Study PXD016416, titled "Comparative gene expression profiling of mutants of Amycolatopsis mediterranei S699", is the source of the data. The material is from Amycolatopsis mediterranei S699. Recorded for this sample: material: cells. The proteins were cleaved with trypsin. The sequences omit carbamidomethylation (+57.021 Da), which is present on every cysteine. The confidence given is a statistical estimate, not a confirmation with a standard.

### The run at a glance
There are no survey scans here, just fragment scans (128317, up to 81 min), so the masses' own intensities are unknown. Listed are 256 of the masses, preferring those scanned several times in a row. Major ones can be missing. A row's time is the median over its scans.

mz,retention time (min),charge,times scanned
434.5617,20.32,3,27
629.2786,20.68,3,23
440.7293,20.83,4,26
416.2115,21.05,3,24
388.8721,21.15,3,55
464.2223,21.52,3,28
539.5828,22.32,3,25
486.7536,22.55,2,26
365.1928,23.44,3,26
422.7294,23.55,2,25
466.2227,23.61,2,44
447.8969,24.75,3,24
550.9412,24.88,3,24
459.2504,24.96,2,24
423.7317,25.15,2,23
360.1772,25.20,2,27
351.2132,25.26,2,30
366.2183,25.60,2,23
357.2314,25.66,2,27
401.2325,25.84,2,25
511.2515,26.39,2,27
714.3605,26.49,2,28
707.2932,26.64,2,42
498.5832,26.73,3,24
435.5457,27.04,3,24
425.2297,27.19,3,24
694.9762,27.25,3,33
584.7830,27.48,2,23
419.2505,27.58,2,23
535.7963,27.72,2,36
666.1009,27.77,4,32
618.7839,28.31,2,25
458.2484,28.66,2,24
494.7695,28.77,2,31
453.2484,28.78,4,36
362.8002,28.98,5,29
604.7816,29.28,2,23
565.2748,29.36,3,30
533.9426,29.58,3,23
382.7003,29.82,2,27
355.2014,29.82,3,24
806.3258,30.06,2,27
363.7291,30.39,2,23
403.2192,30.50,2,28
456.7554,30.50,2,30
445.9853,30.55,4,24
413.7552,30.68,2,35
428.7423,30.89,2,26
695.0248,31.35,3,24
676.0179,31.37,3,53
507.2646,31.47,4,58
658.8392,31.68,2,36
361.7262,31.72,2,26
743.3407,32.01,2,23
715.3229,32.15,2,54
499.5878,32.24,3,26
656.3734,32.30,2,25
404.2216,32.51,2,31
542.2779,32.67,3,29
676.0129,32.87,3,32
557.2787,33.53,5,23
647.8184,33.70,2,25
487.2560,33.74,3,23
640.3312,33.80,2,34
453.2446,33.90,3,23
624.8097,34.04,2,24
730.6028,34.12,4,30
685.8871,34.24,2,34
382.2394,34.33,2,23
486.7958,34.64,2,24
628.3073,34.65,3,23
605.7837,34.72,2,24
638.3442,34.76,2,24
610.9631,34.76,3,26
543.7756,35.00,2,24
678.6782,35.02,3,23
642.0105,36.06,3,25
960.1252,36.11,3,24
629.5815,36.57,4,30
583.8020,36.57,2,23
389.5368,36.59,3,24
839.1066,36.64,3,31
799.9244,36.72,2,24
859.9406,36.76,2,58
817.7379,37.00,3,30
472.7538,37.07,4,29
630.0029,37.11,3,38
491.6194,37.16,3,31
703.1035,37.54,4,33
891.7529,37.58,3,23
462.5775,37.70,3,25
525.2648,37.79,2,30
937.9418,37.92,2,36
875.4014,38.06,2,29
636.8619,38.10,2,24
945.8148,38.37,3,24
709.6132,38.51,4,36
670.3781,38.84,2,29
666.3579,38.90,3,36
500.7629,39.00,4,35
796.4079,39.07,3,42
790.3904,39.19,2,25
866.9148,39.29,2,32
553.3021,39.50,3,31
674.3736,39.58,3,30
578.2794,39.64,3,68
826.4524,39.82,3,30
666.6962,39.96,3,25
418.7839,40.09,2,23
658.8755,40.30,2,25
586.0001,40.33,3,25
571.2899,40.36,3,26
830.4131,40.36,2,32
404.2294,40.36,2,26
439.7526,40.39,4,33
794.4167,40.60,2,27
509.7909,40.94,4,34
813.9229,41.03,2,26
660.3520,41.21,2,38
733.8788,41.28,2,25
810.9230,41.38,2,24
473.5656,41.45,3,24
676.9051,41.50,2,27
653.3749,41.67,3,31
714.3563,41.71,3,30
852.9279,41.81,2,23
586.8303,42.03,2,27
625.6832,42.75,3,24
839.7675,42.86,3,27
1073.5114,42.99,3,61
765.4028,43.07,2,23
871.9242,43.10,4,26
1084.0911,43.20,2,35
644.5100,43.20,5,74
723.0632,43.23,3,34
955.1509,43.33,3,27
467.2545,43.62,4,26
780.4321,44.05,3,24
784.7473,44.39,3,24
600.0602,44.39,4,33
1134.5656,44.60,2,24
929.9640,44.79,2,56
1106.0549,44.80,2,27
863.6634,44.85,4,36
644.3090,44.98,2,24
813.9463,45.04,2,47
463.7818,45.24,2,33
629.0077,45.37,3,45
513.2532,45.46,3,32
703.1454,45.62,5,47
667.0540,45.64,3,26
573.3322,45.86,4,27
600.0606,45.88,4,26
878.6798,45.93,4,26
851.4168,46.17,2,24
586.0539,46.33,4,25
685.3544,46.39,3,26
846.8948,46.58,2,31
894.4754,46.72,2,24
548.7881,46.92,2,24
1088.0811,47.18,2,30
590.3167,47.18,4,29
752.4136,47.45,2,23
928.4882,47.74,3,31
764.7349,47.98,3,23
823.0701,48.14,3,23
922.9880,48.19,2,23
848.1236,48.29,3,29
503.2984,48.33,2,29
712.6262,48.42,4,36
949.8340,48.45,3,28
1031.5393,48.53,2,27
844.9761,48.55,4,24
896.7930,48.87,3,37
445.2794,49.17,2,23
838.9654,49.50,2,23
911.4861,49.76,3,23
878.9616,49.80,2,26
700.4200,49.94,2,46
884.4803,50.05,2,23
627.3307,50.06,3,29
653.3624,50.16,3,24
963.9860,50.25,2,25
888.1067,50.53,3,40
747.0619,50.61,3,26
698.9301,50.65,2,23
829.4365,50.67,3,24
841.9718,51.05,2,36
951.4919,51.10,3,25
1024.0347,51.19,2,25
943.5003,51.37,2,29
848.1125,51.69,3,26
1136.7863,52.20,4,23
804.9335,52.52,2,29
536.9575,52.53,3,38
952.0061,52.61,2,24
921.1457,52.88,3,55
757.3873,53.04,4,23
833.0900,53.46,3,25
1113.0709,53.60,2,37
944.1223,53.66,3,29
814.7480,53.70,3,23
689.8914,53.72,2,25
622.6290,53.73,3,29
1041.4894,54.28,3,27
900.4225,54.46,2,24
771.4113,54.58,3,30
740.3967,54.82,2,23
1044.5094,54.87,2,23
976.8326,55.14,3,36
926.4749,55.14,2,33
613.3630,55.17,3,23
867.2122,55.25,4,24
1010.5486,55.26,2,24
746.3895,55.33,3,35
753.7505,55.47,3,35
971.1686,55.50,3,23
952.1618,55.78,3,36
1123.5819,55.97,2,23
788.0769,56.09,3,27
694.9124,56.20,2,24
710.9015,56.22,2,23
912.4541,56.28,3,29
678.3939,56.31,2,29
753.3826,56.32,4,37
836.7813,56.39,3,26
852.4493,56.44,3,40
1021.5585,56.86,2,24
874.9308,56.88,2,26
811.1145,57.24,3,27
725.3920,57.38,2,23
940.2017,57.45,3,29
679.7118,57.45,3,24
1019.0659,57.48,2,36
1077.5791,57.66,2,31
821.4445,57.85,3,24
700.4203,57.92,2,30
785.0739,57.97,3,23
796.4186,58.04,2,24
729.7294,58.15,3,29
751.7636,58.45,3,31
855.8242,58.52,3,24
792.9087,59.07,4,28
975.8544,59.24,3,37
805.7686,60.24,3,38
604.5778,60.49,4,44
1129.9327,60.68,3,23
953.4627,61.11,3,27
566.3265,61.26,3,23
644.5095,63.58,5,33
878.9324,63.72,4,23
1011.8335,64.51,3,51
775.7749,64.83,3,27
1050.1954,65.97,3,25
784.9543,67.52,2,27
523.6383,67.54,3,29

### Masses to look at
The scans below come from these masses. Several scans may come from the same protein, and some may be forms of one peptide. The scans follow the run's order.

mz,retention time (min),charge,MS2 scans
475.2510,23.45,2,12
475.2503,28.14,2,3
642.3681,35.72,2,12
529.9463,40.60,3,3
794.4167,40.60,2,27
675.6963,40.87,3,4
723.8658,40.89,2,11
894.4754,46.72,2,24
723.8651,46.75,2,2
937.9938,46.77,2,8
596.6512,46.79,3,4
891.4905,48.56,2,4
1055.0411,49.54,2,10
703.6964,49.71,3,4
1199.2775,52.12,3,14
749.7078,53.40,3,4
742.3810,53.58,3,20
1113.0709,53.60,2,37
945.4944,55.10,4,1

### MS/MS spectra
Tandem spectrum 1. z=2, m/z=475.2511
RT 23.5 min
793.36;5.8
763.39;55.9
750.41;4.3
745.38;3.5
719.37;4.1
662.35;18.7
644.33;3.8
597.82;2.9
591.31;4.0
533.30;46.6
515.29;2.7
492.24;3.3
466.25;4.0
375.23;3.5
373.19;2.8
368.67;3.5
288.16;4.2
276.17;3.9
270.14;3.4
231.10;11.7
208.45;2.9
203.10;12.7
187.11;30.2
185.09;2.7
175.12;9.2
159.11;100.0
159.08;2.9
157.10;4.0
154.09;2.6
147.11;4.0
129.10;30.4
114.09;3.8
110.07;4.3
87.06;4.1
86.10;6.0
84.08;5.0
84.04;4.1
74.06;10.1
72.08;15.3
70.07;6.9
Assignments: 175.12 y1 +R, 276.17 y2 +T, 375.23 y3 +V, 533.30 y5 +GT, 662.35 y6 +E, 763.39 y7 +T, 187.11 b2 +SV, 288.16 b3 +T, 515.29 y5-18, 644.33 y6-18, 745.38 y7-18, 373.19 y7-18^2, 270.14 b3-18, 159.11 a2, 466.25 prec-18^2, 159.08 internal GT, 203.10 internal TE-28, 231.10 internal TE, 72.08 imm(V), 74.06 imm(T), 84.04 imm(E-18)
Suggested sequence: SVTEGTVTR - near certain
From: Dihydrolipoamide acetyltransferase component of pyruvate dehydrogenase complex (RAM_11045, A0A9R0NU52)

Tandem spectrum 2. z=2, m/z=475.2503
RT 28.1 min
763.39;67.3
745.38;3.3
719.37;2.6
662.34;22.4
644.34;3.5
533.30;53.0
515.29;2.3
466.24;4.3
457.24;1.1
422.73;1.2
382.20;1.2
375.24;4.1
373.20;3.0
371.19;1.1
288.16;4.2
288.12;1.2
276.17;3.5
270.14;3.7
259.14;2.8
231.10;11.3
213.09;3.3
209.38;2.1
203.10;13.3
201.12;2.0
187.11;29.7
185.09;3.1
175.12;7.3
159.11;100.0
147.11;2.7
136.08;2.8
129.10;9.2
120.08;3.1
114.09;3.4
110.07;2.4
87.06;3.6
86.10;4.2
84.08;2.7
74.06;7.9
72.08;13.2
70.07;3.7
Same precursor as scan 1, but 5 min later. The peaks in common include that scan's b2, b3, y1, y2, y3, y5, y6 and y7.
Assignments: 175.12 y1 +R, 276.17 y2 +T, 375.24 y3 +V, 533.30 y5 +GT, 662.34 y6 +E, 763.39 y7 +T, 382.20 y7^2, 187.11 b2 +SV, 288.16 b3 +T, 259.14 y2-17, 515.29 y5-18, 644.34 y6-18, 745.38 y7-18, 373.20 y7-18^2, 422.73 y8-18^2, 270.14 b3-18, 159.11 a2, 466.24 prec-18^2, 201.12 internal VT, 203.10 internal TE-28, 213.09 internal TE-18, 231.10 internal TE, 72.08 imm(V), 74.06 imm(T)
Suggested sequence: SVTEGTVTR - near certain
From: Dihydrolipoamide acetyltransferase component of pyruvate dehydrogenase complex (RAM_11045, A0A9R0NU52)

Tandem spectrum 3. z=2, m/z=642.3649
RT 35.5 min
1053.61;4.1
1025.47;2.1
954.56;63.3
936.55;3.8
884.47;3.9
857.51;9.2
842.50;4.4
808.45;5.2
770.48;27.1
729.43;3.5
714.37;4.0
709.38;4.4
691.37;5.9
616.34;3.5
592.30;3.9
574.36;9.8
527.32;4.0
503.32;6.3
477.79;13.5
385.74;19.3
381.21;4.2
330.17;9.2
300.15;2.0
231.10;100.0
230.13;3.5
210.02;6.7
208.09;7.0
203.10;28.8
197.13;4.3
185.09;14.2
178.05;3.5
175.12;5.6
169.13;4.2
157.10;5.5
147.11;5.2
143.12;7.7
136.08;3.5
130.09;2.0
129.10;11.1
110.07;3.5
Assignments: 147.11 y1 +K, 503.32 y5, 574.36 y6 +A, 770.48 y8 +PV, 385.74 y8^2, 857.51 y9 +S, 954.56 y10 +P, 477.79 y10^2, 527.32 y11^2 +V, 231.10 b2 +TE, 330.17 b3 +V, 129.10 y1-18, 130.09 y1-17, 936.55 y10-18, 203.10 a2, 157.10 internal PS-28, 169.13 internal VP-28, 185.09 internal PS, 197.13 internal VP, 381.21 internal VPSP
Suggested sequence: TEVPSPVAGTVVK - near certain
From: Dihydrolipoamide acetyltransferase component of pyruvate dehydrogenase complex (RAM_11045, A0A9R0NU52)

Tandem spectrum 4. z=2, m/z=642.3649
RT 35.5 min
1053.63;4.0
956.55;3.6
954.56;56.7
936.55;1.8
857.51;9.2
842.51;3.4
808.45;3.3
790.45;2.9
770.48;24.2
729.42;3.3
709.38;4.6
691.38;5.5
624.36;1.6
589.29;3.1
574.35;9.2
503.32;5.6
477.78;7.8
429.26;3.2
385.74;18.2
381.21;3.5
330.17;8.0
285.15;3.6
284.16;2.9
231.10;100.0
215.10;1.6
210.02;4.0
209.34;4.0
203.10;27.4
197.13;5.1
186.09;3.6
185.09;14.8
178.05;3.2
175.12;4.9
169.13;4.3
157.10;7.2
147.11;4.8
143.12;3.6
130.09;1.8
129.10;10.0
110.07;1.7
Same precursor as scan 3 and at about the same time. Recurring here: scan 3's y1, y5, y6, y8, y8^2, y9, y10 and y10^2.
Assignments: 147.11 y1 +K, 503.32 y5, 574.35 y6 +A, 770.48 y8 +PV, 385.74 y8^2, 857.51 y9 +S, 429.26 y9^2, 954.56 y10 +P, 477.78 y10^2, 1053.63 y11 +V, 231.10 b2 +TE, 330.17 b3 +V, 129.10 y1-18, 130.09 y1-17, 936.55 y10-18, 203.10 a2, 157.10 internal PS-28, 169.13 internal VP-28, 185.09 internal PS, 197.13 internal VP, 284.16 internal VPS, 381.21 internal VPSP
Suggested sequence: TEVPSPVAGTVVK - near certain
From: Dihydrolipoamide acetyltransferase component of pyruvate dehydrogenase complex (RAM_11045, A0A9R0NU52)

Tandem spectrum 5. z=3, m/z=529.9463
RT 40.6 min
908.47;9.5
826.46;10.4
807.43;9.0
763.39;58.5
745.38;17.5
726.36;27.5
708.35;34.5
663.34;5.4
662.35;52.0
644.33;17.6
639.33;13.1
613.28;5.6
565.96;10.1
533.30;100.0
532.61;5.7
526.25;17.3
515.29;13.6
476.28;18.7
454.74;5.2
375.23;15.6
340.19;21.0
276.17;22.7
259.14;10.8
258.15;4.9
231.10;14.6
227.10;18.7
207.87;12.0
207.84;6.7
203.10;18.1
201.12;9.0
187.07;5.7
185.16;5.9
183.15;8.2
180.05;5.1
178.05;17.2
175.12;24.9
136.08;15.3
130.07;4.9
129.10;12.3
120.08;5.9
Relative to scan 1, the neutral mass is about 638.33 Da heavier. The peaks in common include scan 1's y1, y2, y3, y5, y6 and y7.
Assignments: 175.12 y1 +R, 276.17 y2 +T, 375.23 y3 +V, 476.28 y4 +T, 533.30 y5 +G, 662.35 y6 +E, 763.39 y7 +T, 340.19 b3 +LPE, 639.33 b6 +LGE, 726.36 b7 +S, 259.14 y2-17, 515.29 y5-18, 258.15 y5-18^2, 644.33 y6-18, 745.38 y7-18, 708.35 b7-18, 807.43 b8-18, 908.47 b9-18, 183.15 a2, 187.07 internal GE, 201.12 internal VT, 203.10 internal TE-28, 227.10 internal PE, 231.10 internal TE, 526.25 internal PELGE, 613.28 internal PELGES
Suggested sequence: LPELGESVTEGTVTR - near certain
From: Dihydrolipoamide acetyltransferase component of pyruvate dehydrogenase complex (RAM_11045, A0A9R0NU52)

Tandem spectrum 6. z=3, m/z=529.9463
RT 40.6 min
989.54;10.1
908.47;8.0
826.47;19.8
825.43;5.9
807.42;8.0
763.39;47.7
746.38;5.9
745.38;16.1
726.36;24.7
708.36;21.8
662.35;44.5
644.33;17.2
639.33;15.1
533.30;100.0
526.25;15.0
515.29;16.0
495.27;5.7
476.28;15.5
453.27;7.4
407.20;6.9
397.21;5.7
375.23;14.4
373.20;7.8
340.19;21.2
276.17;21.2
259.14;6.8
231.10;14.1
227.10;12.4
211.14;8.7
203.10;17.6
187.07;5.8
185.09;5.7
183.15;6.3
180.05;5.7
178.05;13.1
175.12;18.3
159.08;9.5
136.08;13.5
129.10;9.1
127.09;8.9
Same precursor as scan 5 and at about the same time. Shared peaks include that scan's b7, y1, y2, y3, y4, y5, y6 and y7.
Assignments: 175.12 y1 +R, 276.17 y2 +T, 375.23 y3 +V, 476.28 y4 +T, 533.30 y5 +G, 662.35 y6 +E, 763.39 y7 +T, 211.14 b2 +LP, 340.19 b3 +E, 453.27 b4 +L, 639.33 b6 +GE, 726.36 b7 +S, 825.43 b8 +V, 259.14 y2-17, 515.29 y5-18, 644.33 y6-18, 745.38 y7-18, 373.20 y7-18^2, 708.36 b7-18, 807.42 b8-18, 908.47 b9-18, 183.15 a2, 159.08 internal GT, 187.07 internal GE, 203.10 internal TE-28, 227.10 internal PE, 231.10 internal TE, 397.21 internal PELG, 526.25 internal PELGE
Suggested sequence: LPELGESVTEGTVTR - near certain
From: Dihydrolipoamide acetyltransferase component of pyruvate dehydrogenase complex (RAM_11045, A0A9R0NU52)

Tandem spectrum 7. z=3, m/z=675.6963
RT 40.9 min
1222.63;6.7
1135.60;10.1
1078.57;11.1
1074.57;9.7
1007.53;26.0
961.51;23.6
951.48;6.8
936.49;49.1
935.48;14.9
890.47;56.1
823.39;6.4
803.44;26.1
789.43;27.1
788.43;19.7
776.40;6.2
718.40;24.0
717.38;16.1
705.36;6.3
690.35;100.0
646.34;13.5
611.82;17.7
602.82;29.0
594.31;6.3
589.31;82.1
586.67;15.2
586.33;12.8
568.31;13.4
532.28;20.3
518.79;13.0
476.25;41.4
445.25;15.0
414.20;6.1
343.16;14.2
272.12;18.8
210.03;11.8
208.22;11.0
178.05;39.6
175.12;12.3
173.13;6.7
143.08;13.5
Assignments: 175.12 y1 +R, 445.25 y5, 532.28 y6 +S, 589.31 y7 +G, 690.35 y8 +T, 803.44 y9 +L, 890.47 y10 +S, 961.51 y11 +A, 951.48 b9, 476.25 b9^2, 1135.60 b11 +LA, 568.31 b11^2, 1222.63 b12 +S, 611.82 b12^2, 705.36 b7-18, 602.82 b12-18^2
Suggested sequence: KLASEHGIDLASLTGSGVGGR - very likely
From: Dihydrolipoamide acetyltransferase component of pyruvate dehydrogenase complex (RAM_11045, A0A9R0NU52)
Another precursor seems to contribute: AAEAAFAAATGLER, charge 2, m/z 674.85; its peaks: 143.08 b2, 272.12 b3, 343.16 b4, 414.20 b5, 717.38 y7

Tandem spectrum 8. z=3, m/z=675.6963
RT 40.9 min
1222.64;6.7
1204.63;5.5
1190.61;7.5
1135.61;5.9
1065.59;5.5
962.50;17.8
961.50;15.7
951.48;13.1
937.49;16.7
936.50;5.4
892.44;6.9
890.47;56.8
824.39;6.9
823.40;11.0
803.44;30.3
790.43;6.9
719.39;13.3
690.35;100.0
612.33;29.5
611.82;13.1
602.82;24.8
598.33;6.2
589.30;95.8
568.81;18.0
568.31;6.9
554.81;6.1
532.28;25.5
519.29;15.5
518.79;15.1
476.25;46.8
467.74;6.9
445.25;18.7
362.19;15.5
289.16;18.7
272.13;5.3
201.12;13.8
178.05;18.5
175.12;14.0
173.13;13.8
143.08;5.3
The same precursor as scan 7 and at about the same time. The peaks in common include that scan's y1, y5, y6, y7, y8, y9, y10 and y11.
Assignments: 175.12 y1 +R, 289.16 y3 +GG, 445.25 y5 +GV, 532.28 y6 +S, 589.30 y7 +G, 690.35 y8 +T, 803.44 y9 +L, 890.47 y10 +S, 961.50 y11 +A, 892.44 y19^2, 362.19 b7^2, 951.48 b9 +ID, 476.25 b9^2, 1135.61 b11 +LA, 568.31 b11^2, 1222.64 b12 +S, 611.82 b12^2, 467.74 b9-17^2, 1204.63 b12-18, 602.82 b12-18^2, 173.13 internal SL-28, 201.12 internal SL, 962.50 y11 13C
Suggested sequence: KLASEHGIDLASLTGSGVGGR - near certain
From: Dihydrolipoamide acetyltransferase component of pyruvate dehydrogenase complex (RAM_11045, A0A9R0NU52)

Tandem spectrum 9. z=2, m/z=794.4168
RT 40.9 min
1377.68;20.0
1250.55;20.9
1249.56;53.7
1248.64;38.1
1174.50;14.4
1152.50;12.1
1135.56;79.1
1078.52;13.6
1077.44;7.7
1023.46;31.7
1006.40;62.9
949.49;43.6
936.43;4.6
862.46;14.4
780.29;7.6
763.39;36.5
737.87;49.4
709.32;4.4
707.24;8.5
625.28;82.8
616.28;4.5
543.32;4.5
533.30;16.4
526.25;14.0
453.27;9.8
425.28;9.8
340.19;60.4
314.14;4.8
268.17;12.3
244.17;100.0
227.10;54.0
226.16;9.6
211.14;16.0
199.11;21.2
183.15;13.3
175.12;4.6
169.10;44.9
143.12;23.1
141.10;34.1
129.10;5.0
The same neutral mass as scan 5, in a different charge state and at about the same time. Recurring here: that scan's b3, y1, y5 and y7.
Assignments: 175.12 y1 +R, 533.30 y5, 763.39 y7 +TE, 862.46 y8 +V, 949.49 y9 +S, 1135.56 y11 +GE, 1248.64 y12 +L, 1377.68 y13 +E, 737.87 y14^2 +P, 211.14 b2 +LP, 340.19 b3 +E, 453.27 b4 +L, 183.15 a2, 425.28 a4, 526.25 internal PELGE
Suggested sequence: LPELGESVTEGTVTR - near certain
From: Dihydrolipoamide acetyltransferase component of pyruvate dehydrogenase complex (RAM_11045, A0A9R0NU52)
Another precursor seems to contribute: GIPAPESYDDLADPK, charge 2, m/z 794.38; its peaks: 244.17 y2, 268.17 b3, 543.32 y5, 936.43 y8, 1023.46 y9, 1152.50 y10

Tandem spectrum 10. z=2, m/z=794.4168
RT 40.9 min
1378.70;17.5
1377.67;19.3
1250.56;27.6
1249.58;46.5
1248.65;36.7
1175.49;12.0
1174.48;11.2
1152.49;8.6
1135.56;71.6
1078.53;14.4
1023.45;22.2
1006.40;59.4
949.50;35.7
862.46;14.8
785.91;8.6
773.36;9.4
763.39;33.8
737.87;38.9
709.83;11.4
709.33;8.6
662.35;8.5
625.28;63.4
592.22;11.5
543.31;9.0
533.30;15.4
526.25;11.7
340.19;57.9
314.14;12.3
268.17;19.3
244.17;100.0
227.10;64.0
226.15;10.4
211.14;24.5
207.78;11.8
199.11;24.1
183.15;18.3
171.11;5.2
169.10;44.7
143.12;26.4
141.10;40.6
The same precursor as scan 9 and at about the same time. The peaks in common include that scan's y5, y7, y8, y9, y11, y12, y13 and y14^2.
Assignments: 533.30 y5, 662.35 y6 +E, 763.39 y7 +T, 862.46 y8 +V, 949.50 y9 +S, 1078.53 y10 +E, 1135.56 y11 +G, 1248.65 y12 +L, 1377.67 y13 +E, 737.87 y14^2 +P, 211.14 b2 +LP, 340.19 b3 +E, 183.15 a2, 785.91 prec-17^2, 526.25 internal PELGE
Suggested sequence: LPELGESVTEGTVTR - near certain
From: Dihydrolipoamide acetyltransferase component of pyruvate dehydrogenase complex (RAM_11045, A0A9R0NU52)
Another precursor seems to contribute: GIPAPESYDDLADPK, charge 2, m/z 794.38; its peaks: 171.11 b2, 244.17 y2, 268.17 b3, 543.31 y5, 773.36 y7, 1023.45 y9

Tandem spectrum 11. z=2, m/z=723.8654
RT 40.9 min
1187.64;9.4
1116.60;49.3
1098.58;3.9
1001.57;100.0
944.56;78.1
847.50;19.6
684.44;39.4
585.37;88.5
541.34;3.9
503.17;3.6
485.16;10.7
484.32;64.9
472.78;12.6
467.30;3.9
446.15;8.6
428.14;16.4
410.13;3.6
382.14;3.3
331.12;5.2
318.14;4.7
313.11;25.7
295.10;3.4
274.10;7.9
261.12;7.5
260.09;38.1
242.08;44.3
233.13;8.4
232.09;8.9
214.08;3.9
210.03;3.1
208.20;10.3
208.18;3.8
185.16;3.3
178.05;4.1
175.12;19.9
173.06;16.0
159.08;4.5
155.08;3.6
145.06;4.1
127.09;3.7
Assignments: 175.12 y1 +R, 484.32 y4 +PLV, 585.37 y5 +T, 684.44 y6 +V, 847.50 y7 +Y, 944.56 y8 +P, 472.78 y8^2, 1001.57 y9 +G, 1116.60 y10 +D, 1187.64 y11 +A, 173.06 b2 +DG, 260.09 b3 +S, 331.12 b4 +A, 446.15 b5 +D, 503.17 b6 +G, 467.30 y4-17, 1098.58 y10-18, 242.08 b3-18, 313.11 b4-18, 428.14 b5-18, 485.16 b6-18, 145.06 a2, 232.09 a3, 127.09 internal GP-28, 155.08 internal GP, 159.08 internal SA, 233.13 internal PY-28, 261.12 internal PY, 274.10 internal SAD, 318.14 internal GPY
Suggested sequence: DGSADGPYVTPLVR - near certain
From: Dihydrolipoamide acetyltransferase component of pyruvate dehydrogenase complex (RAM_11045, A0A9R0NU52)

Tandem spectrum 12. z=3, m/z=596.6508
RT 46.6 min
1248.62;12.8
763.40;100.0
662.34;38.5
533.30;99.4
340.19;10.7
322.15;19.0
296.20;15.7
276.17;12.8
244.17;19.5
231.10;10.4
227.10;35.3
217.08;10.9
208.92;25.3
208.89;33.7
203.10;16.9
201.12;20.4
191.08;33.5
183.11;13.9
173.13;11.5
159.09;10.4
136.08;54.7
Compared with scan 9, this peptide measures about 200.11 Da heavier. Shared peaks include that scan's y5, y7 and y12.
Assignments: 276.17 y2 +TR, 533.30 y5 +GTV, 662.34 y6 +E, 763.40 y7 +T, 1248.62 y12, 201.12 b2 +VT, 183.11 b2-18, 296.20 b3-18, 173.13 a2, 203.10 internal TE-28, 217.08 internal ES, 227.10 internal PE, 231.10 internal TE
Suggested sequence: VTLPELGESVTEGTVTR - very likely
From: Dihydrolipoamide acetyltransferase component of pyruvate dehydrogenase complex (RAM_11045, A0A9R0NU52)

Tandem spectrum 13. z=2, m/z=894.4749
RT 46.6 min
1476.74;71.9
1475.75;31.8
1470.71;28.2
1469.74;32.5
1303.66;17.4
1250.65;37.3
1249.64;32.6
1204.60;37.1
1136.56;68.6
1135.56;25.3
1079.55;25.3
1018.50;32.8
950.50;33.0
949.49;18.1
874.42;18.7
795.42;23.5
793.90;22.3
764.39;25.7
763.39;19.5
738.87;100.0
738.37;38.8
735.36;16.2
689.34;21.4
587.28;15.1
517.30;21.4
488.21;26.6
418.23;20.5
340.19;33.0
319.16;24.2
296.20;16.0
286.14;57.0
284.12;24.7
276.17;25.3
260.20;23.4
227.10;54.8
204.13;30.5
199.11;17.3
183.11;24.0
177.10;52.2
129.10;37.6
Compared with scan 9, the neutral mass is about 200.12 Da heavier. Recurring here: that scan's y7, y9 and y11.
Assignments: 276.17 y2 +TR, 763.39 y7, 949.49 y9 +SV, 1135.56 y11 +GE, 689.34 y13^2 +EL, 183.11 b2-18, 296.20 b3-18
Suggested sequence: VTLPELGESVTEGTVTR - likely
From: Dihydrolipoamide acetyltransferase component of pyruvate dehydrogenase complex (RAM_11045, A0A9R0NU52), if the peptide is right

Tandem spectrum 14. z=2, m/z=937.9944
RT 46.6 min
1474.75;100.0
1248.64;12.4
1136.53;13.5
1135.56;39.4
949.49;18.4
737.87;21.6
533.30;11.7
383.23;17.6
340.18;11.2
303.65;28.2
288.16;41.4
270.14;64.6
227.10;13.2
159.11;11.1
Relative to scan 9, this peptide measures about 287.16 Da heavier. Recurring here: that scan's y5, y9, y11, y12 and y14^2.
Assignments: 533.30 y5, 949.49 y9, 1135.56 y11 +GE, 1248.64 y12 +L, 737.87 y14^2 +PE, 288.16 b3 +SVT, 270.14 b3-18, 383.23 b4-18, 159.11 a2, 227.10 internal PE, 340.18 internal LPE
Suggested sequence: SVTLPELGESVTEGTVTR - very likely
From: Dihydrolipoamide acetyltransferase component of pyruvate dehydrogenase complex (RAM_11045, A0A9R0NU52)

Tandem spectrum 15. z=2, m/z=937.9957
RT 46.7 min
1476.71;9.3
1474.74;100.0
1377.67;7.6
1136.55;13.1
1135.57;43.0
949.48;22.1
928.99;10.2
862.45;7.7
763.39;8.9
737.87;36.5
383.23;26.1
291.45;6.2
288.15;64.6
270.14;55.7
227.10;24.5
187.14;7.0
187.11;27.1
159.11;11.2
The same precursor as scan 14 and at about the same time. Recurring here: that scan's b3, y9, y11 and y14^2.
Assignments: 763.39 y7, 862.45 y8 +V, 949.48 y9 +S, 1135.57 y11 +GE, 1377.67 y13 +EL, 1474.74 y14 +P, 737.87 y14^2, 187.11 b2 +SV, 288.15 b3 +T, 270.14 b3-18, 383.23 b4-18, 159.11 a2, 928.99 prec-18^2, 227.10 internal PE
Suggested sequence: SVTLPELGESVTEGTVTR - very likely
From: Dihydrolipoamide acetyltransferase component of pyruvate dehydrogenase complex (RAM_11045, A0A9R0NU52)

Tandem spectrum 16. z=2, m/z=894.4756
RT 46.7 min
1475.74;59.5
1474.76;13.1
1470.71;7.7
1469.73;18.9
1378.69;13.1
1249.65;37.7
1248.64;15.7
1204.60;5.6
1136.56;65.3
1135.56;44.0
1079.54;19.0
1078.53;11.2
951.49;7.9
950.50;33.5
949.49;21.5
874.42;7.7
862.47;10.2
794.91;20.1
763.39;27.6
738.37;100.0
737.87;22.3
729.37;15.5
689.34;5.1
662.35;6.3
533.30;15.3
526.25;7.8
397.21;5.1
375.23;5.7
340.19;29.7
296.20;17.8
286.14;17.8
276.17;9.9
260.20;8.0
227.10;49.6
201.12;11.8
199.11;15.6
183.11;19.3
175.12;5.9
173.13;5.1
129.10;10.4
The same neutral mass as scan 12, in a different charge state and at about the same time. Recurring here: scan 12's b2, y2, y5, y6, y7 and y12.
Assignments: 175.12 y1 +R, 276.17 y2 +T, 375.23 y3 +V, 533.30 y5 +GT, 662.35 y6 +E, 763.39 y7 +T, 862.47 y8 +V, 949.49 y9 +S, 1078.53 y10 +E, 1135.56 y11 +G, 1248.64 y12 +L, 689.34 y13^2 +E, 1474.76 y14 +P, 737.87 y14^2, 201.12 b2 +VT, 729.37 y14-17^2, 183.11 b2-18, 296.20 b3-18, 173.13 a2, 340.19 internal LPE, 397.21 internal PELG, 526.25 internal PELGE
Suggested sequence: VTLPELGESVTEGTVTR - near certain
From: Dihydrolipoamide acetyltransferase component of pyruvate dehydrogenase complex (RAM_11045, A0A9R0NU52)

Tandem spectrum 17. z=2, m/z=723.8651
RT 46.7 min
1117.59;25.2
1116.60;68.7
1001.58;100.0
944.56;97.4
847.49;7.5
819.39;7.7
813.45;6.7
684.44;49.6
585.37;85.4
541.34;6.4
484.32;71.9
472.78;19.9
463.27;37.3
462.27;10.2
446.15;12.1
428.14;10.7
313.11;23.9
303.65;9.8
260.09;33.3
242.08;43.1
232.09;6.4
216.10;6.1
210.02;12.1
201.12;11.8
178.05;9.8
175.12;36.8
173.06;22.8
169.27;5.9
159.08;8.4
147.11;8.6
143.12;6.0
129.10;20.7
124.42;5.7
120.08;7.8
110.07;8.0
Same precursor as scan 11, but 6 min later. Recurring here: that scan's y1, y4, y5, y6, y8, y8^2, y9 and y10.
Assignments: 175.12 y1 +R, 484.32 y4 +PLV, 585.37 y5 +T, 684.44 y6 +V, 944.56 y8 +PY, 472.78 y8^2, 1001.58 y9 +G, 1116.60 y10 +D, 173.06 b2 +DG, 260.09 b3 +S, 446.15 b5 +AD, 242.08 b3-18, 313.11 b4-18, 428.14 b5-18, 232.09 a3, 159.08 internal SA, 201.12 internal VT, 216.10 internal GSA
Suggested sequence: DGSADGPYVTPLVR - near certain
From: Dihydrolipoamide acetyltransferase component of pyruvate dehydrogenase complex (RAM_11045, A0A9R0NU52)

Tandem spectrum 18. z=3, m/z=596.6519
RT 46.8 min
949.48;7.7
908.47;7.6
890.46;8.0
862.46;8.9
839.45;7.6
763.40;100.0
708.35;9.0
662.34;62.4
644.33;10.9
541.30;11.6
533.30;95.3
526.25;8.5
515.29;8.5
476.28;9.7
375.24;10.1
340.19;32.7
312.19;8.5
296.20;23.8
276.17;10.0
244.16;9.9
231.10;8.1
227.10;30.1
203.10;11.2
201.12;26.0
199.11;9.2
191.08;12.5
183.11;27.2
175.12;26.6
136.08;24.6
The same neutral mass as scan 16, at another charge and at about the same time. The peaks in common include scan 16's b2, y1, y2, y3, y5, y6, y7 and y8.
Assignments: 175.12 y1 +R, 276.17 y2 +T, 375.24 y3 +V, 476.28 y4 +T, 533.30 y5 +G, 662.34 y6 +E, 763.40 y7 +T, 862.46 y8 +V, 201.12 b2 +VT, 839.45 b8, 515.29 y5-18, 644.33 y6-18, 183.11 b2-18, 296.20 b3-18, 908.47 b9-18, 199.11 internal PE-28, 203.10 internal TE-28, 227.10 internal PE, 231.10 internal TE, 312.19 internal TLP, 340.19 internal LPE
Suggested sequence: VTLPELGESVTEGTVTR - near certain
From: Dihydrolipoamide acetyltransferase component of pyruvate dehydrogenase complex (RAM_11045, A0A9R0NU52)

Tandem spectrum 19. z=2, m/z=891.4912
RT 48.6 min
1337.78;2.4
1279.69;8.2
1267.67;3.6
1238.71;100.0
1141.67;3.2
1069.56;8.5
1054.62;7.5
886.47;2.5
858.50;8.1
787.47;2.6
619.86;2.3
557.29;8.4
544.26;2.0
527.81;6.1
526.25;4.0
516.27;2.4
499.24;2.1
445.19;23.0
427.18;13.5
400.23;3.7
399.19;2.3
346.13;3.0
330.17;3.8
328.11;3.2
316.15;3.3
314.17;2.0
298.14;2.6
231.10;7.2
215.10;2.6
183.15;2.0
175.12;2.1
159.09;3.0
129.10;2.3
Assignments: 175.12 y1 +R, 787.47 y7, 858.50 y8 +A, 1054.62 y10 +PV, 527.81 y10^2, 1141.67 y11 +S, 1238.71 y12 +P, 619.86 y12^2, 1337.78 y13 +V, 215.10 b2 +VD, 316.15 b3 +T, 445.19 b4 +E, 544.26 b5 +V, 298.14 b3-18, 427.18 b4-18, 526.25 b5-18, 516.27 a5, 231.10 internal TE, 328.11 internal DTE-18, 330.17 internal TEV, 346.13 internal DTE
Suggested sequence: VDTEVPSPVAGTVLEIR - very likely
From: Dihydrolipoamide acetyltransferase component of pyruvate dehydrogenase complex (RAM_11045, A0A9R0NU52)

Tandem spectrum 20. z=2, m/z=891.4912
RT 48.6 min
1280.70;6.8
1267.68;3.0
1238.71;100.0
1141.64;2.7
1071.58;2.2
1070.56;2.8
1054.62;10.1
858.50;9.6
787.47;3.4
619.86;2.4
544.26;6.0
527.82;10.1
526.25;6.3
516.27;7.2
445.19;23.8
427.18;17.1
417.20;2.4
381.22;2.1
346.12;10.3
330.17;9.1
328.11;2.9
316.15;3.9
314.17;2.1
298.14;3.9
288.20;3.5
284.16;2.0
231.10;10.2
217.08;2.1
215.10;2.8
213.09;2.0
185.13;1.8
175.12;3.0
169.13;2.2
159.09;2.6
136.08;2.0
Same precursor as scan 19 and at about the same time. Shared peaks include scan 19's b5, y1, y7, y8, y10, y10^2, y12 and y12^2.
Assignments: 175.12 y1 +R, 288.20 y2 +I, 787.47 y7, 858.50 y8 +A, 1054.62 y10 +PV, 527.82 y10^2, 1238.71 y12 +PS, 619.86 y12^2, 215.10 b2 +VD, 316.15 b3 +T, 445.19 b4 +E, 544.26 b5 +V, 298.14 b3-18, 427.18 b4-18, 526.25 b5-18, 417.20 a4, 516.27 a5, 213.09 internal TE-18, 217.08 internal DT, 231.10 internal TE, 284.16 internal VPS, 328.11 internal DTE-18, 330.17 internal TEV, 346.12 internal DTE
Suggested sequence: VDTEVPSPVAGTVLEIR - very likely
From: Dihydrolipoamide acetyltransferase component of pyruvate dehydrogenase complex (RAM_11045, A0A9R0NU52)

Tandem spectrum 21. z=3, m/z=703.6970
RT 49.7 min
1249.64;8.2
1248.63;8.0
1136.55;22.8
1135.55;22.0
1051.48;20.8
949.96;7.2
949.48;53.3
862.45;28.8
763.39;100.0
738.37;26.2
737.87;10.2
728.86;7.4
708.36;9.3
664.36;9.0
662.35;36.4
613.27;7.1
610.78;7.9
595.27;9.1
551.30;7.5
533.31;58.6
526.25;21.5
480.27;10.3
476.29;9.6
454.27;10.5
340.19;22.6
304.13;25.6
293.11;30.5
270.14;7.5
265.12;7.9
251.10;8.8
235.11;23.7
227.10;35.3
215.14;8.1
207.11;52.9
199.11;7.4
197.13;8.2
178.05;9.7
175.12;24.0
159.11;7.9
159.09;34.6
Compared with scan 15, this peptide measures about 234.09 Da heavier. Recurring here: scan 15's y7, y8, y9, y11 and y14^2.
Assignments: 175.12 y1 +R, 476.29 y4 +TVT, 533.31 y5 +G, 662.35 y6 +E, 763.39 y7 +T, 862.45 y8 +V, 949.48 y9 +S, 1135.55 y11 +GE, 1248.63 y12 +L, 737.87 y14^2 +PE, 235.11 b2 +AY, 728.86 y14-18^2, 304.13 b3-18, 207.11 a2, 197.13 internal TL-18, 199.11 internal PE-28, 215.14 internal TL, 227.10 internal PE, 251.10 internal YS, 340.19 internal LPE, 526.25 internal PELGE, 1136.55 y11 13C
Suggested sequence: AYSVTLPELGESVTEGTVTR - near certain
From: Dihydrolipoamide acetyltransferase component of pyruvate dehydrogenase complex (RAM_11045, A0A9R0NU52)

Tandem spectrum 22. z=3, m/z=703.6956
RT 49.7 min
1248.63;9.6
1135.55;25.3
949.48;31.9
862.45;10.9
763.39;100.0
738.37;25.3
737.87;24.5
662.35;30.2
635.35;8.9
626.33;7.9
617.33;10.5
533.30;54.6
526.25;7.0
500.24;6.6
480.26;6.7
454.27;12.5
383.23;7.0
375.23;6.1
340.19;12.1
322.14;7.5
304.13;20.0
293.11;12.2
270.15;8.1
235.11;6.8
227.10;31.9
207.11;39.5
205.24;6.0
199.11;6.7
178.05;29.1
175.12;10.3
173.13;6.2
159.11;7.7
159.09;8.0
The same precursor as scan 21 and at about the same time. The peaks in common include scan 21's y5, y6, y7, y8, y9, y11, y12 and y14^2.
Assignments: 175.12 y1 +R, 375.23 y3 +VT, 533.30 y5 +GT, 662.35 y6 +E, 763.39 y7 +T, 862.45 y8 +V, 949.48 y9 +S, 1135.55 y11 +GE, 1248.63 y12 +L, 737.87 y14^2 +PE, 235.11 b2 +AY, 322.14 b3 +S, 304.13 b3-18, 617.33 b6-18, 207.11 a2, 199.11 internal PE-28, 227.10 internal PE, 340.19 internal LPE, 526.25 internal PELGE, 738.37 y14^2 13C
Suggested sequence: AYSVTLPELGESVTEGTVTR - near certain
From: Dihydrolipoamide acetyltransferase component of pyruvate dehydrogenase complex (RAM_11045, A0A9R0NU52)

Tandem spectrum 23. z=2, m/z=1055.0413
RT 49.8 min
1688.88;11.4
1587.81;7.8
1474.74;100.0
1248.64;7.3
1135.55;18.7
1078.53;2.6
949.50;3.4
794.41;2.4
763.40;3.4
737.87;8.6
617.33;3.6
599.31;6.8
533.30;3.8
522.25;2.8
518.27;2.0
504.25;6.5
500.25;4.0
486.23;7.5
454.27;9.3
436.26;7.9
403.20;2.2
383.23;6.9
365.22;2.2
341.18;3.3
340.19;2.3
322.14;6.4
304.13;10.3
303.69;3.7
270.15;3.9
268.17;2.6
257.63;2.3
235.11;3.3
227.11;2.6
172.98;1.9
The same neutral mass as scan 21, at another charge and at about the same time. Shared peaks include scan 21's b2, y5, y7, y9, y11, y12 and y14^2.
Assignments: 533.30 y5, 763.40 y7 +TE, 949.50 y9 +SV, 1078.53 y10 +E, 1135.55 y11 +G, 1248.64 y12 +L, 1474.74 y14 +PE, 737.87 y14^2, 1587.81 y15 +L, 794.41 y15^2, 1688.88 y16 +T, 235.11 b2 +AY, 322.14 b3 +S, 522.25 b5 +VT, 304.13 b3-18, 403.20 b4-18, 504.25 b5-18, 617.33 b6-18, 340.19 internal LPE
Suggested sequence: AYSVTLPELGESVTEGTVTR - near certain
From: Dihydrolipoamide acetyltransferase component of pyruvate dehydrogenase complex (RAM_11045, A0A9R0NU52)

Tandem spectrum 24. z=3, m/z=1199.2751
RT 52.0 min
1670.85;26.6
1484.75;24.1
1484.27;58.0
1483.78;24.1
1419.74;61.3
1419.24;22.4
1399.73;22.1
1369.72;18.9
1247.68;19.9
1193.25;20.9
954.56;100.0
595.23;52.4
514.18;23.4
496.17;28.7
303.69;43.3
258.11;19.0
Assignments: 954.56 y10, 1247.68 y24^2, 1369.72 y26^2 +DE, 1419.24 y27^2 +V, 1483.78 y28^2 +E, 258.11 b2 +QE, 514.18 b5-17, 1193.25 prec-18^3, 1419.74 y27^2 13C, 1484.27 y28^2 13C
Suggested sequence: QEGDTVEVDEPLLEISTDKVDTEVPSPVAGTVVK - toss-up
From: Dihydrolipoamide acetyltransferase component of pyruvate dehydrogenase complex (RAM_11045, A0A9R0NU52), if the peptide is right

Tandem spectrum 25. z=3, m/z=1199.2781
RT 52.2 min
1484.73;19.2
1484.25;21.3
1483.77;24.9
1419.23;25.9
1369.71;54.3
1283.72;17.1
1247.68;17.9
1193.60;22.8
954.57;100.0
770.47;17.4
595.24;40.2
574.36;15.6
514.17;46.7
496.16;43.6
Against scan 3, the neutral mass is about 2312.10 Da heavier. The peaks in common include that scan's y6, y8 and y10.
Assignments: 574.36 y6, 770.47 y8 +PV, 954.57 y10 +PS, 1283.72 y13 +TEV, 1247.68 y24^2, 1369.71 y26^2 +DE, 1419.23 y27^2 +V, 1483.77 y28^2 +E, 514.17 b5-17, 1193.60 prec-17^3
Suggested sequence: QEGDTVEVDEPLLEISTDKVDTEVPSPVAGTVVK - toss-up
From: Dihydrolipoamide acetyltransferase component of pyruvate dehydrogenase complex (RAM_11045, A0A9R0NU52), if the peptide is right

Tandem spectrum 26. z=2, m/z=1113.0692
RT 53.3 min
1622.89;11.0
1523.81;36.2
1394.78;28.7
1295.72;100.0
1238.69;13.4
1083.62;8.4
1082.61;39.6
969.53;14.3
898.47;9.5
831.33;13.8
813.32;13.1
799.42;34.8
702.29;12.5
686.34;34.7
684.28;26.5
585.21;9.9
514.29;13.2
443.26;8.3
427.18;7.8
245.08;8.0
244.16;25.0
Assignments: 244.16 y2 +PK, 443.26 y5 +GAA, 514.29 y6 +A, 686.34 y8 +GD, 799.42 y9 +I, 969.53 y11 +AV, 1082.61 y12 +L, 1238.69 y14 +GV, 1295.72 y15 +G, 1394.78 y16 +V, 1523.81 y17 +E, 1622.89 y18 +V, 702.29 b7, 831.33 b8 +E, 585.21 b6-18, 684.28 b7-18, 813.32 b8-18, 245.08 internal ED
Suggested sequence: AGEDETVEVGGVLAVIGDAGAAPK - near certain
From: Dihydrolipoamide acetyltransferase component of pyruvate dehydrogenase complex (RAM_11045, A0A9R0NU52)

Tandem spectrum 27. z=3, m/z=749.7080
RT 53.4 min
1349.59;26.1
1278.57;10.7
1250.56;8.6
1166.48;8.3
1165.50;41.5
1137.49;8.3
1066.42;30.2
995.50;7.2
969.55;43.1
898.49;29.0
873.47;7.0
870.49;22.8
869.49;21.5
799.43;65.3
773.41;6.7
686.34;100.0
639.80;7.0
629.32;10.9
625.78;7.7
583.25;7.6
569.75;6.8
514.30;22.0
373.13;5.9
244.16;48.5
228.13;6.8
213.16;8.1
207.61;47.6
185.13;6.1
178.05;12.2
Compared with scan 26, this peptide measures about 21.98 Da heavier. Shared peaks include that scan's y2, y6, y8, y9 and y11.
Assignments: 244.16 y2 +PK, 514.30 y6, 629.32 y7 +D, 686.34 y8 +G, 799.43 y9 +I, 898.49 y10 +V, 969.55 y11 +A, 773.41 y17^2, 873.47 y19^2 +TV, 995.50 y21^2 +DE, 373.13 b4, 1066.42 b11, 1165.50 b12 +V, 1278.57 b13 +L, 1349.59 b14 +A, 1137.49 a12, 185.13 internal LA, 213.16 internal VL
Suggested sequence: AGEDETVEVGGVLAVIGDAGAAPK, carrying a sodium ion in place of a proton (+21.982 Da) at an undetermined site - very likely
From: Dihydrolipoamide acetyltransferase component of pyruvate dehydrogenase complex (RAM_11045, A0A9R0NU52)

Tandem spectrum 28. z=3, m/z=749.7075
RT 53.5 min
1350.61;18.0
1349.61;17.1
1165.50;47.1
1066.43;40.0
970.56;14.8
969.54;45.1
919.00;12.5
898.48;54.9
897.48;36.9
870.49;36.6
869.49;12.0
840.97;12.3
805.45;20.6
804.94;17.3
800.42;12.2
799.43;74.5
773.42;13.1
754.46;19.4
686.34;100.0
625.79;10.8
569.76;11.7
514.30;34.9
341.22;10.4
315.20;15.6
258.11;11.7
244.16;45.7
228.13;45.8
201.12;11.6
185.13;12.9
Assignments: 244.16 y2 +PK, 315.20 y3 +A, 514.30 y6 +AGA, 686.34 y8 +GD, 799.43 y9 +I, 898.48 y10 +V, 969.54 y11 +A, 773.42 y17^2, 258.11 b3 +AGE, 1066.43 b11, 1165.50 b12 +V, 1349.61 b14 +LA, 185.13 internal LA, 201.12 internal TV, 341.22 internal GVLA, 1350.61 b14 13C
Suggested sequence: AGEDETVEVGGVLAVIGDAGAAPK with a sodium ion in place of a proton (+21.982 Da); the site is not settled - toss-up
From: Dihydrolipoamide acetyltransferase component of pyruvate dehydrogenase complex (RAM_11045, A0A9R0NU52), if the peptide is right

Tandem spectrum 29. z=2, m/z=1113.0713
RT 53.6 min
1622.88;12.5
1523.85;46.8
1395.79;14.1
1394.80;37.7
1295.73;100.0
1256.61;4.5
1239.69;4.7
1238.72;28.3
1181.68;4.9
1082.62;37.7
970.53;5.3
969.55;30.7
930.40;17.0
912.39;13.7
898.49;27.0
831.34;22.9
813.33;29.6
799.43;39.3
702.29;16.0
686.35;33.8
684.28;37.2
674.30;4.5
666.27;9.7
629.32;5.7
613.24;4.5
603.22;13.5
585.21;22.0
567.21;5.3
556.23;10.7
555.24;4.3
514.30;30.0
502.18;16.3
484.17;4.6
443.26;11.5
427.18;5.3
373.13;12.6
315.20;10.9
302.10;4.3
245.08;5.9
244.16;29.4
Same precursor as scan 26 and at about the same time. The peaks in common include that scan's y6, y8, y9, y11, y12, y15, y16 and y18.
Assignments: 244.16 y2 +PK, 315.20 y3 +A, 443.26 y5 +GA, 514.30 y6 +A, 629.32 y7 +D, 686.35 y8 +G, 799.43 y9 +I, 898.49 y10 +V, 969.55 y11 +A, 1082.62 y12 +L, 1181.68 y13 +V, 1238.72 y14 +G, 1295.73 y15 +G, 1394.80 y16 +V, 1523.85 y17 +E, 1622.88 y18 +V, 373.13 b4, 502.18 b5 +E, 603.22 b6 +T, 702.29 b7 +V, 831.34 b8 +E, 930.40 b9 +V, 1256.61 b13, 484.17 b5-18, 585.21 b6-18, 684.28 b7-18, 813.33 b8-18, 912.39 b9-18, 674.30 a7, 245.08 internal ED, 302.10 internal GED
Suggested sequence: AGEDETVEVGGVLAVIGDAGAAPK - near certain
From: Dihydrolipoamide acetyltransferase component of pyruvate dehydrogenase complex (RAM_11045, A0A9R0NU52)

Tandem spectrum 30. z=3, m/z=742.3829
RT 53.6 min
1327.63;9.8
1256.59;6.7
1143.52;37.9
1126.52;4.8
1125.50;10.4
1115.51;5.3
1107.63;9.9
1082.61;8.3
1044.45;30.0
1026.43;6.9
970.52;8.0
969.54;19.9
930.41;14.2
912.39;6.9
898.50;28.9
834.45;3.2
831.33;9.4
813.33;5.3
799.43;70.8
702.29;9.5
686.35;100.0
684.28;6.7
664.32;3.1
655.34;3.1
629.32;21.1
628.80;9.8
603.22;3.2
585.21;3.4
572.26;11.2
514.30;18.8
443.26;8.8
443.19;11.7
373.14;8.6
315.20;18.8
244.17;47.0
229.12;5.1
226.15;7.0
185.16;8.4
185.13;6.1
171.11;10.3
The same neutral mass as scan 29, at another charge and at about the same time. Recurring here: that scan's y3, y5, y6, y7, y8, y9, y10 and y11.
Assignments: 244.17 y2 +PK, 315.20 y3 +A, 443.26 y5 +GA, 514.30 y6 +A, 629.32 y7 +D, 686.35 y8 +G, 799.43 y9 +I, 898.50 y10 +V, 969.54 y11 +A, 373.14 b4, 603.22 b6 +ET, 702.29 b7 +V, 831.33 b8 +E, 930.41 b9 +V, 1044.45 b11 +GG, 1143.52 b12 +V, 1327.63 b14 +LA, 226.15 y2-18, 585.21 b6-18, 684.28 b7-18, 912.39 b9-18, 1125.50 b12-18, 171.11 internal AV, 185.13 internal LA, 229.12 internal VE
Suggested sequence: AGEDETVEVGGVLAVIGDAGAAPK - near certain
From: Dihydrolipoamide acetyltransferase component of pyruvate dehydrogenase complex (RAM_11045, A0A9R0NU52)

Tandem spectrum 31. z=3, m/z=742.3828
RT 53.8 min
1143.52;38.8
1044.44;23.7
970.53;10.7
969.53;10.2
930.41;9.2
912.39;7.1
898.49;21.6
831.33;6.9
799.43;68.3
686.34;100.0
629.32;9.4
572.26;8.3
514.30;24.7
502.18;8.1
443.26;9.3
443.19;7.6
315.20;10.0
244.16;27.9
Same precursor as scan 30 and at about the same time. Recurring here: scan 30's y3, y5, y6, y7, y8, y9, y10 and y11.
Assignments: 244.16 y2 +PK, 315.20 y3 +A, 443.26 y5 +GA, 514.30 y6 +A, 629.32 y7 +D, 686.34 y8 +G, 799.43 y9 +I, 898.49 y10 +V, 969.53 y11 +A, 502.18 b5, 831.33 b8 +TVE, 930.41 b9 +V, 1044.44 b11 +GG, 1143.52 b12 +V, 912.39 b9-18
Suggested sequence: AGEDETVEVGGVLAVIGDAGAAPK - near certain
From: Dihydrolipoamide acetyltransferase component of pyruvate dehydrogenase complex (RAM_11045, A0A9R0NU52)

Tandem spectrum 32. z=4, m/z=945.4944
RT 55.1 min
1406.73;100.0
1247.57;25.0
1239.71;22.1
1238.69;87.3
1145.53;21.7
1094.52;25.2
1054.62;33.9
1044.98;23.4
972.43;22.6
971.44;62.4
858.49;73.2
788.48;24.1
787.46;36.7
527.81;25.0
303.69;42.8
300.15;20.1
Compared with scan 19, the neutral mass is about 1996.98 Da heavier. Recurring here: scan 19's y7, y8, y10, y10^2 and y12.
Assignments: 787.46 y7, 858.49 y8 +A, 1054.62 y10 +PV, 527.81 y10^2, 1238.69 y12 +PS
Suggested sequence: AVGDSVEVDEPLLEISTDKVDTEVPSPVAGTVLEIR - toss-up
From: Dihydrolipoamide acetyltransferase component of pyruvate dehydrogenase complex (RAM_11045, A0A9R0NU52), if the peptide is right

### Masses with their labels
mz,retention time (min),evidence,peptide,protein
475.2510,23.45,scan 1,SVTEGTVTR,Dihydrolipoamide acetyltransferase component of pyruvate dehydrogenase complex (A0A9R0NU52)
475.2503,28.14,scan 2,SVTEGTVTR,Dihydrolipoamide acetyltransferase component of pyruvate dehydrogenase complex (A0A9R0NU52)
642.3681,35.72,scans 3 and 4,TEVPSPVAGTVVK,Dihydrolipoamide acetyltransferase component of pyruvate dehydrogenase complex (A0A9R0NU52)
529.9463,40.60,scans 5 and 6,LPELGESVTEGTVTR,Dihydrolipoamide acetyltransferase component of pyruvate dehydrogenase complex (A0A9R0NU52)
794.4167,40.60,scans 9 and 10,LPELGESVTEGTVTR,Dihydrolipoamide acetyltransferase component of pyruvate dehydrogenase complex (A0A9R0NU52)
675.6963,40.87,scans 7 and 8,KLASEHGIDLASLTGSGVGGR,Dihydrolipoamide acetyltransferase component of pyruvate dehydrogenase complex (A0A9R0NU52)
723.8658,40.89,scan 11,DGSADGPYVTPLVR,Dihydrolipoamide acetyltransferase component of pyruvate dehydrogenase complex (A0A9R0NU52)
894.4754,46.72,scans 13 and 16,VTLPELGESVTEGTVTR,Dihydrolipoamide acetyltransferase component of pyruvate dehydrogenase complex (A0A9R0NU52)
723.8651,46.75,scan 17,DGSADGPYVTPLVR,Dihydrolipoamide acetyltransferase component of pyruvate dehydrogenase complex (A0A9R0NU52)
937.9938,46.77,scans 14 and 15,SVTLPELGESVTEGTVTR,Dihydrolipoamide acetyltransferase component of pyruvate dehydrogenase complex (A0A9R0NU52)
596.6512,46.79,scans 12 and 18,VTLPELGESVTEGTVTR,Dihydrolipoamide acetyltransferase component of pyruvate dehydrogenase complex (A0A9R0NU52)
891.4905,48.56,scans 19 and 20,VDTEVPSPVAGTVLEIR,Dihydrolipoamide acetyltransferase component of pyruvate dehydrogenase complex (A0A9R0NU52)
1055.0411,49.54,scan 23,AYSVTLPELGESVTEGTVTR,Dihydrolipoamide acetyltransferase component of pyruvate dehydrogenase complex (A0A9R0NU52)
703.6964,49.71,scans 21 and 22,AYSVTLPELGESVTEGTVTR,Dihydrolipoamide acetyltransferase component of pyruvate dehydrogenase complex (A0A9R0NU52)
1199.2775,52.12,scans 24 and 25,QEGDTVEVDEPLLEISTDKVDTEVPSPVAGTVVK (uncertain),"Dihydrolipoamide acetyltransferase component of pyruvate dehydrogenase complex (A0A9R0NU52), if the peptide is right"
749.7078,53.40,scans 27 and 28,"AGEDETVEVGGVLAVIGDAGAAPK plus a sodium ion in place of a proton (+21.982 Da), site not determined",Dihydrolipoamide acetyltransferase component of pyruvate dehydrogenase complex (A0A9R0NU52)
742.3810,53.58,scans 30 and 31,AGEDETVEVGGVLAVIGDAGAAPK,Dihydrolipoamide acetyltransferase component of pyruvate dehydrogenase complex (A0A9R0NU52)
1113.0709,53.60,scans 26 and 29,AGEDETVEVGGVLAVIGDAGAAPK,Dihydrolipoamide acetyltransferase component of pyruvate dehydrogenase complex (A0A9R0NU52)
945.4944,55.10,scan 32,AVGDSVEVDEPLLEISTDKVDTEVPSPVAGTVLEIR (uncertain),"Dihydrolipoamide acetyltransferase component of pyruvate dehydrogenase complex (A0A9R0NU52), if the peptide is right"

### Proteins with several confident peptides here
- Scans 1, 2, 3, 4, 5, 6, 7, 8, 9, 10, 11, 12, 14, 15, 16, 17, 18, 19, 20, 21, 22, 23, 26, 27, 29, 30 and 31: 10 peptides of Dihydrolipoamide acetyltransferase component of pyruvate dehydrogenase complex (RAM_11045, A0A9R0NU52). These scans cover residues 2-21, 46-58, 175-215 and 273-307 of its 597 residues. Scans 13, 24, 25, 28 and 32 may belong here too.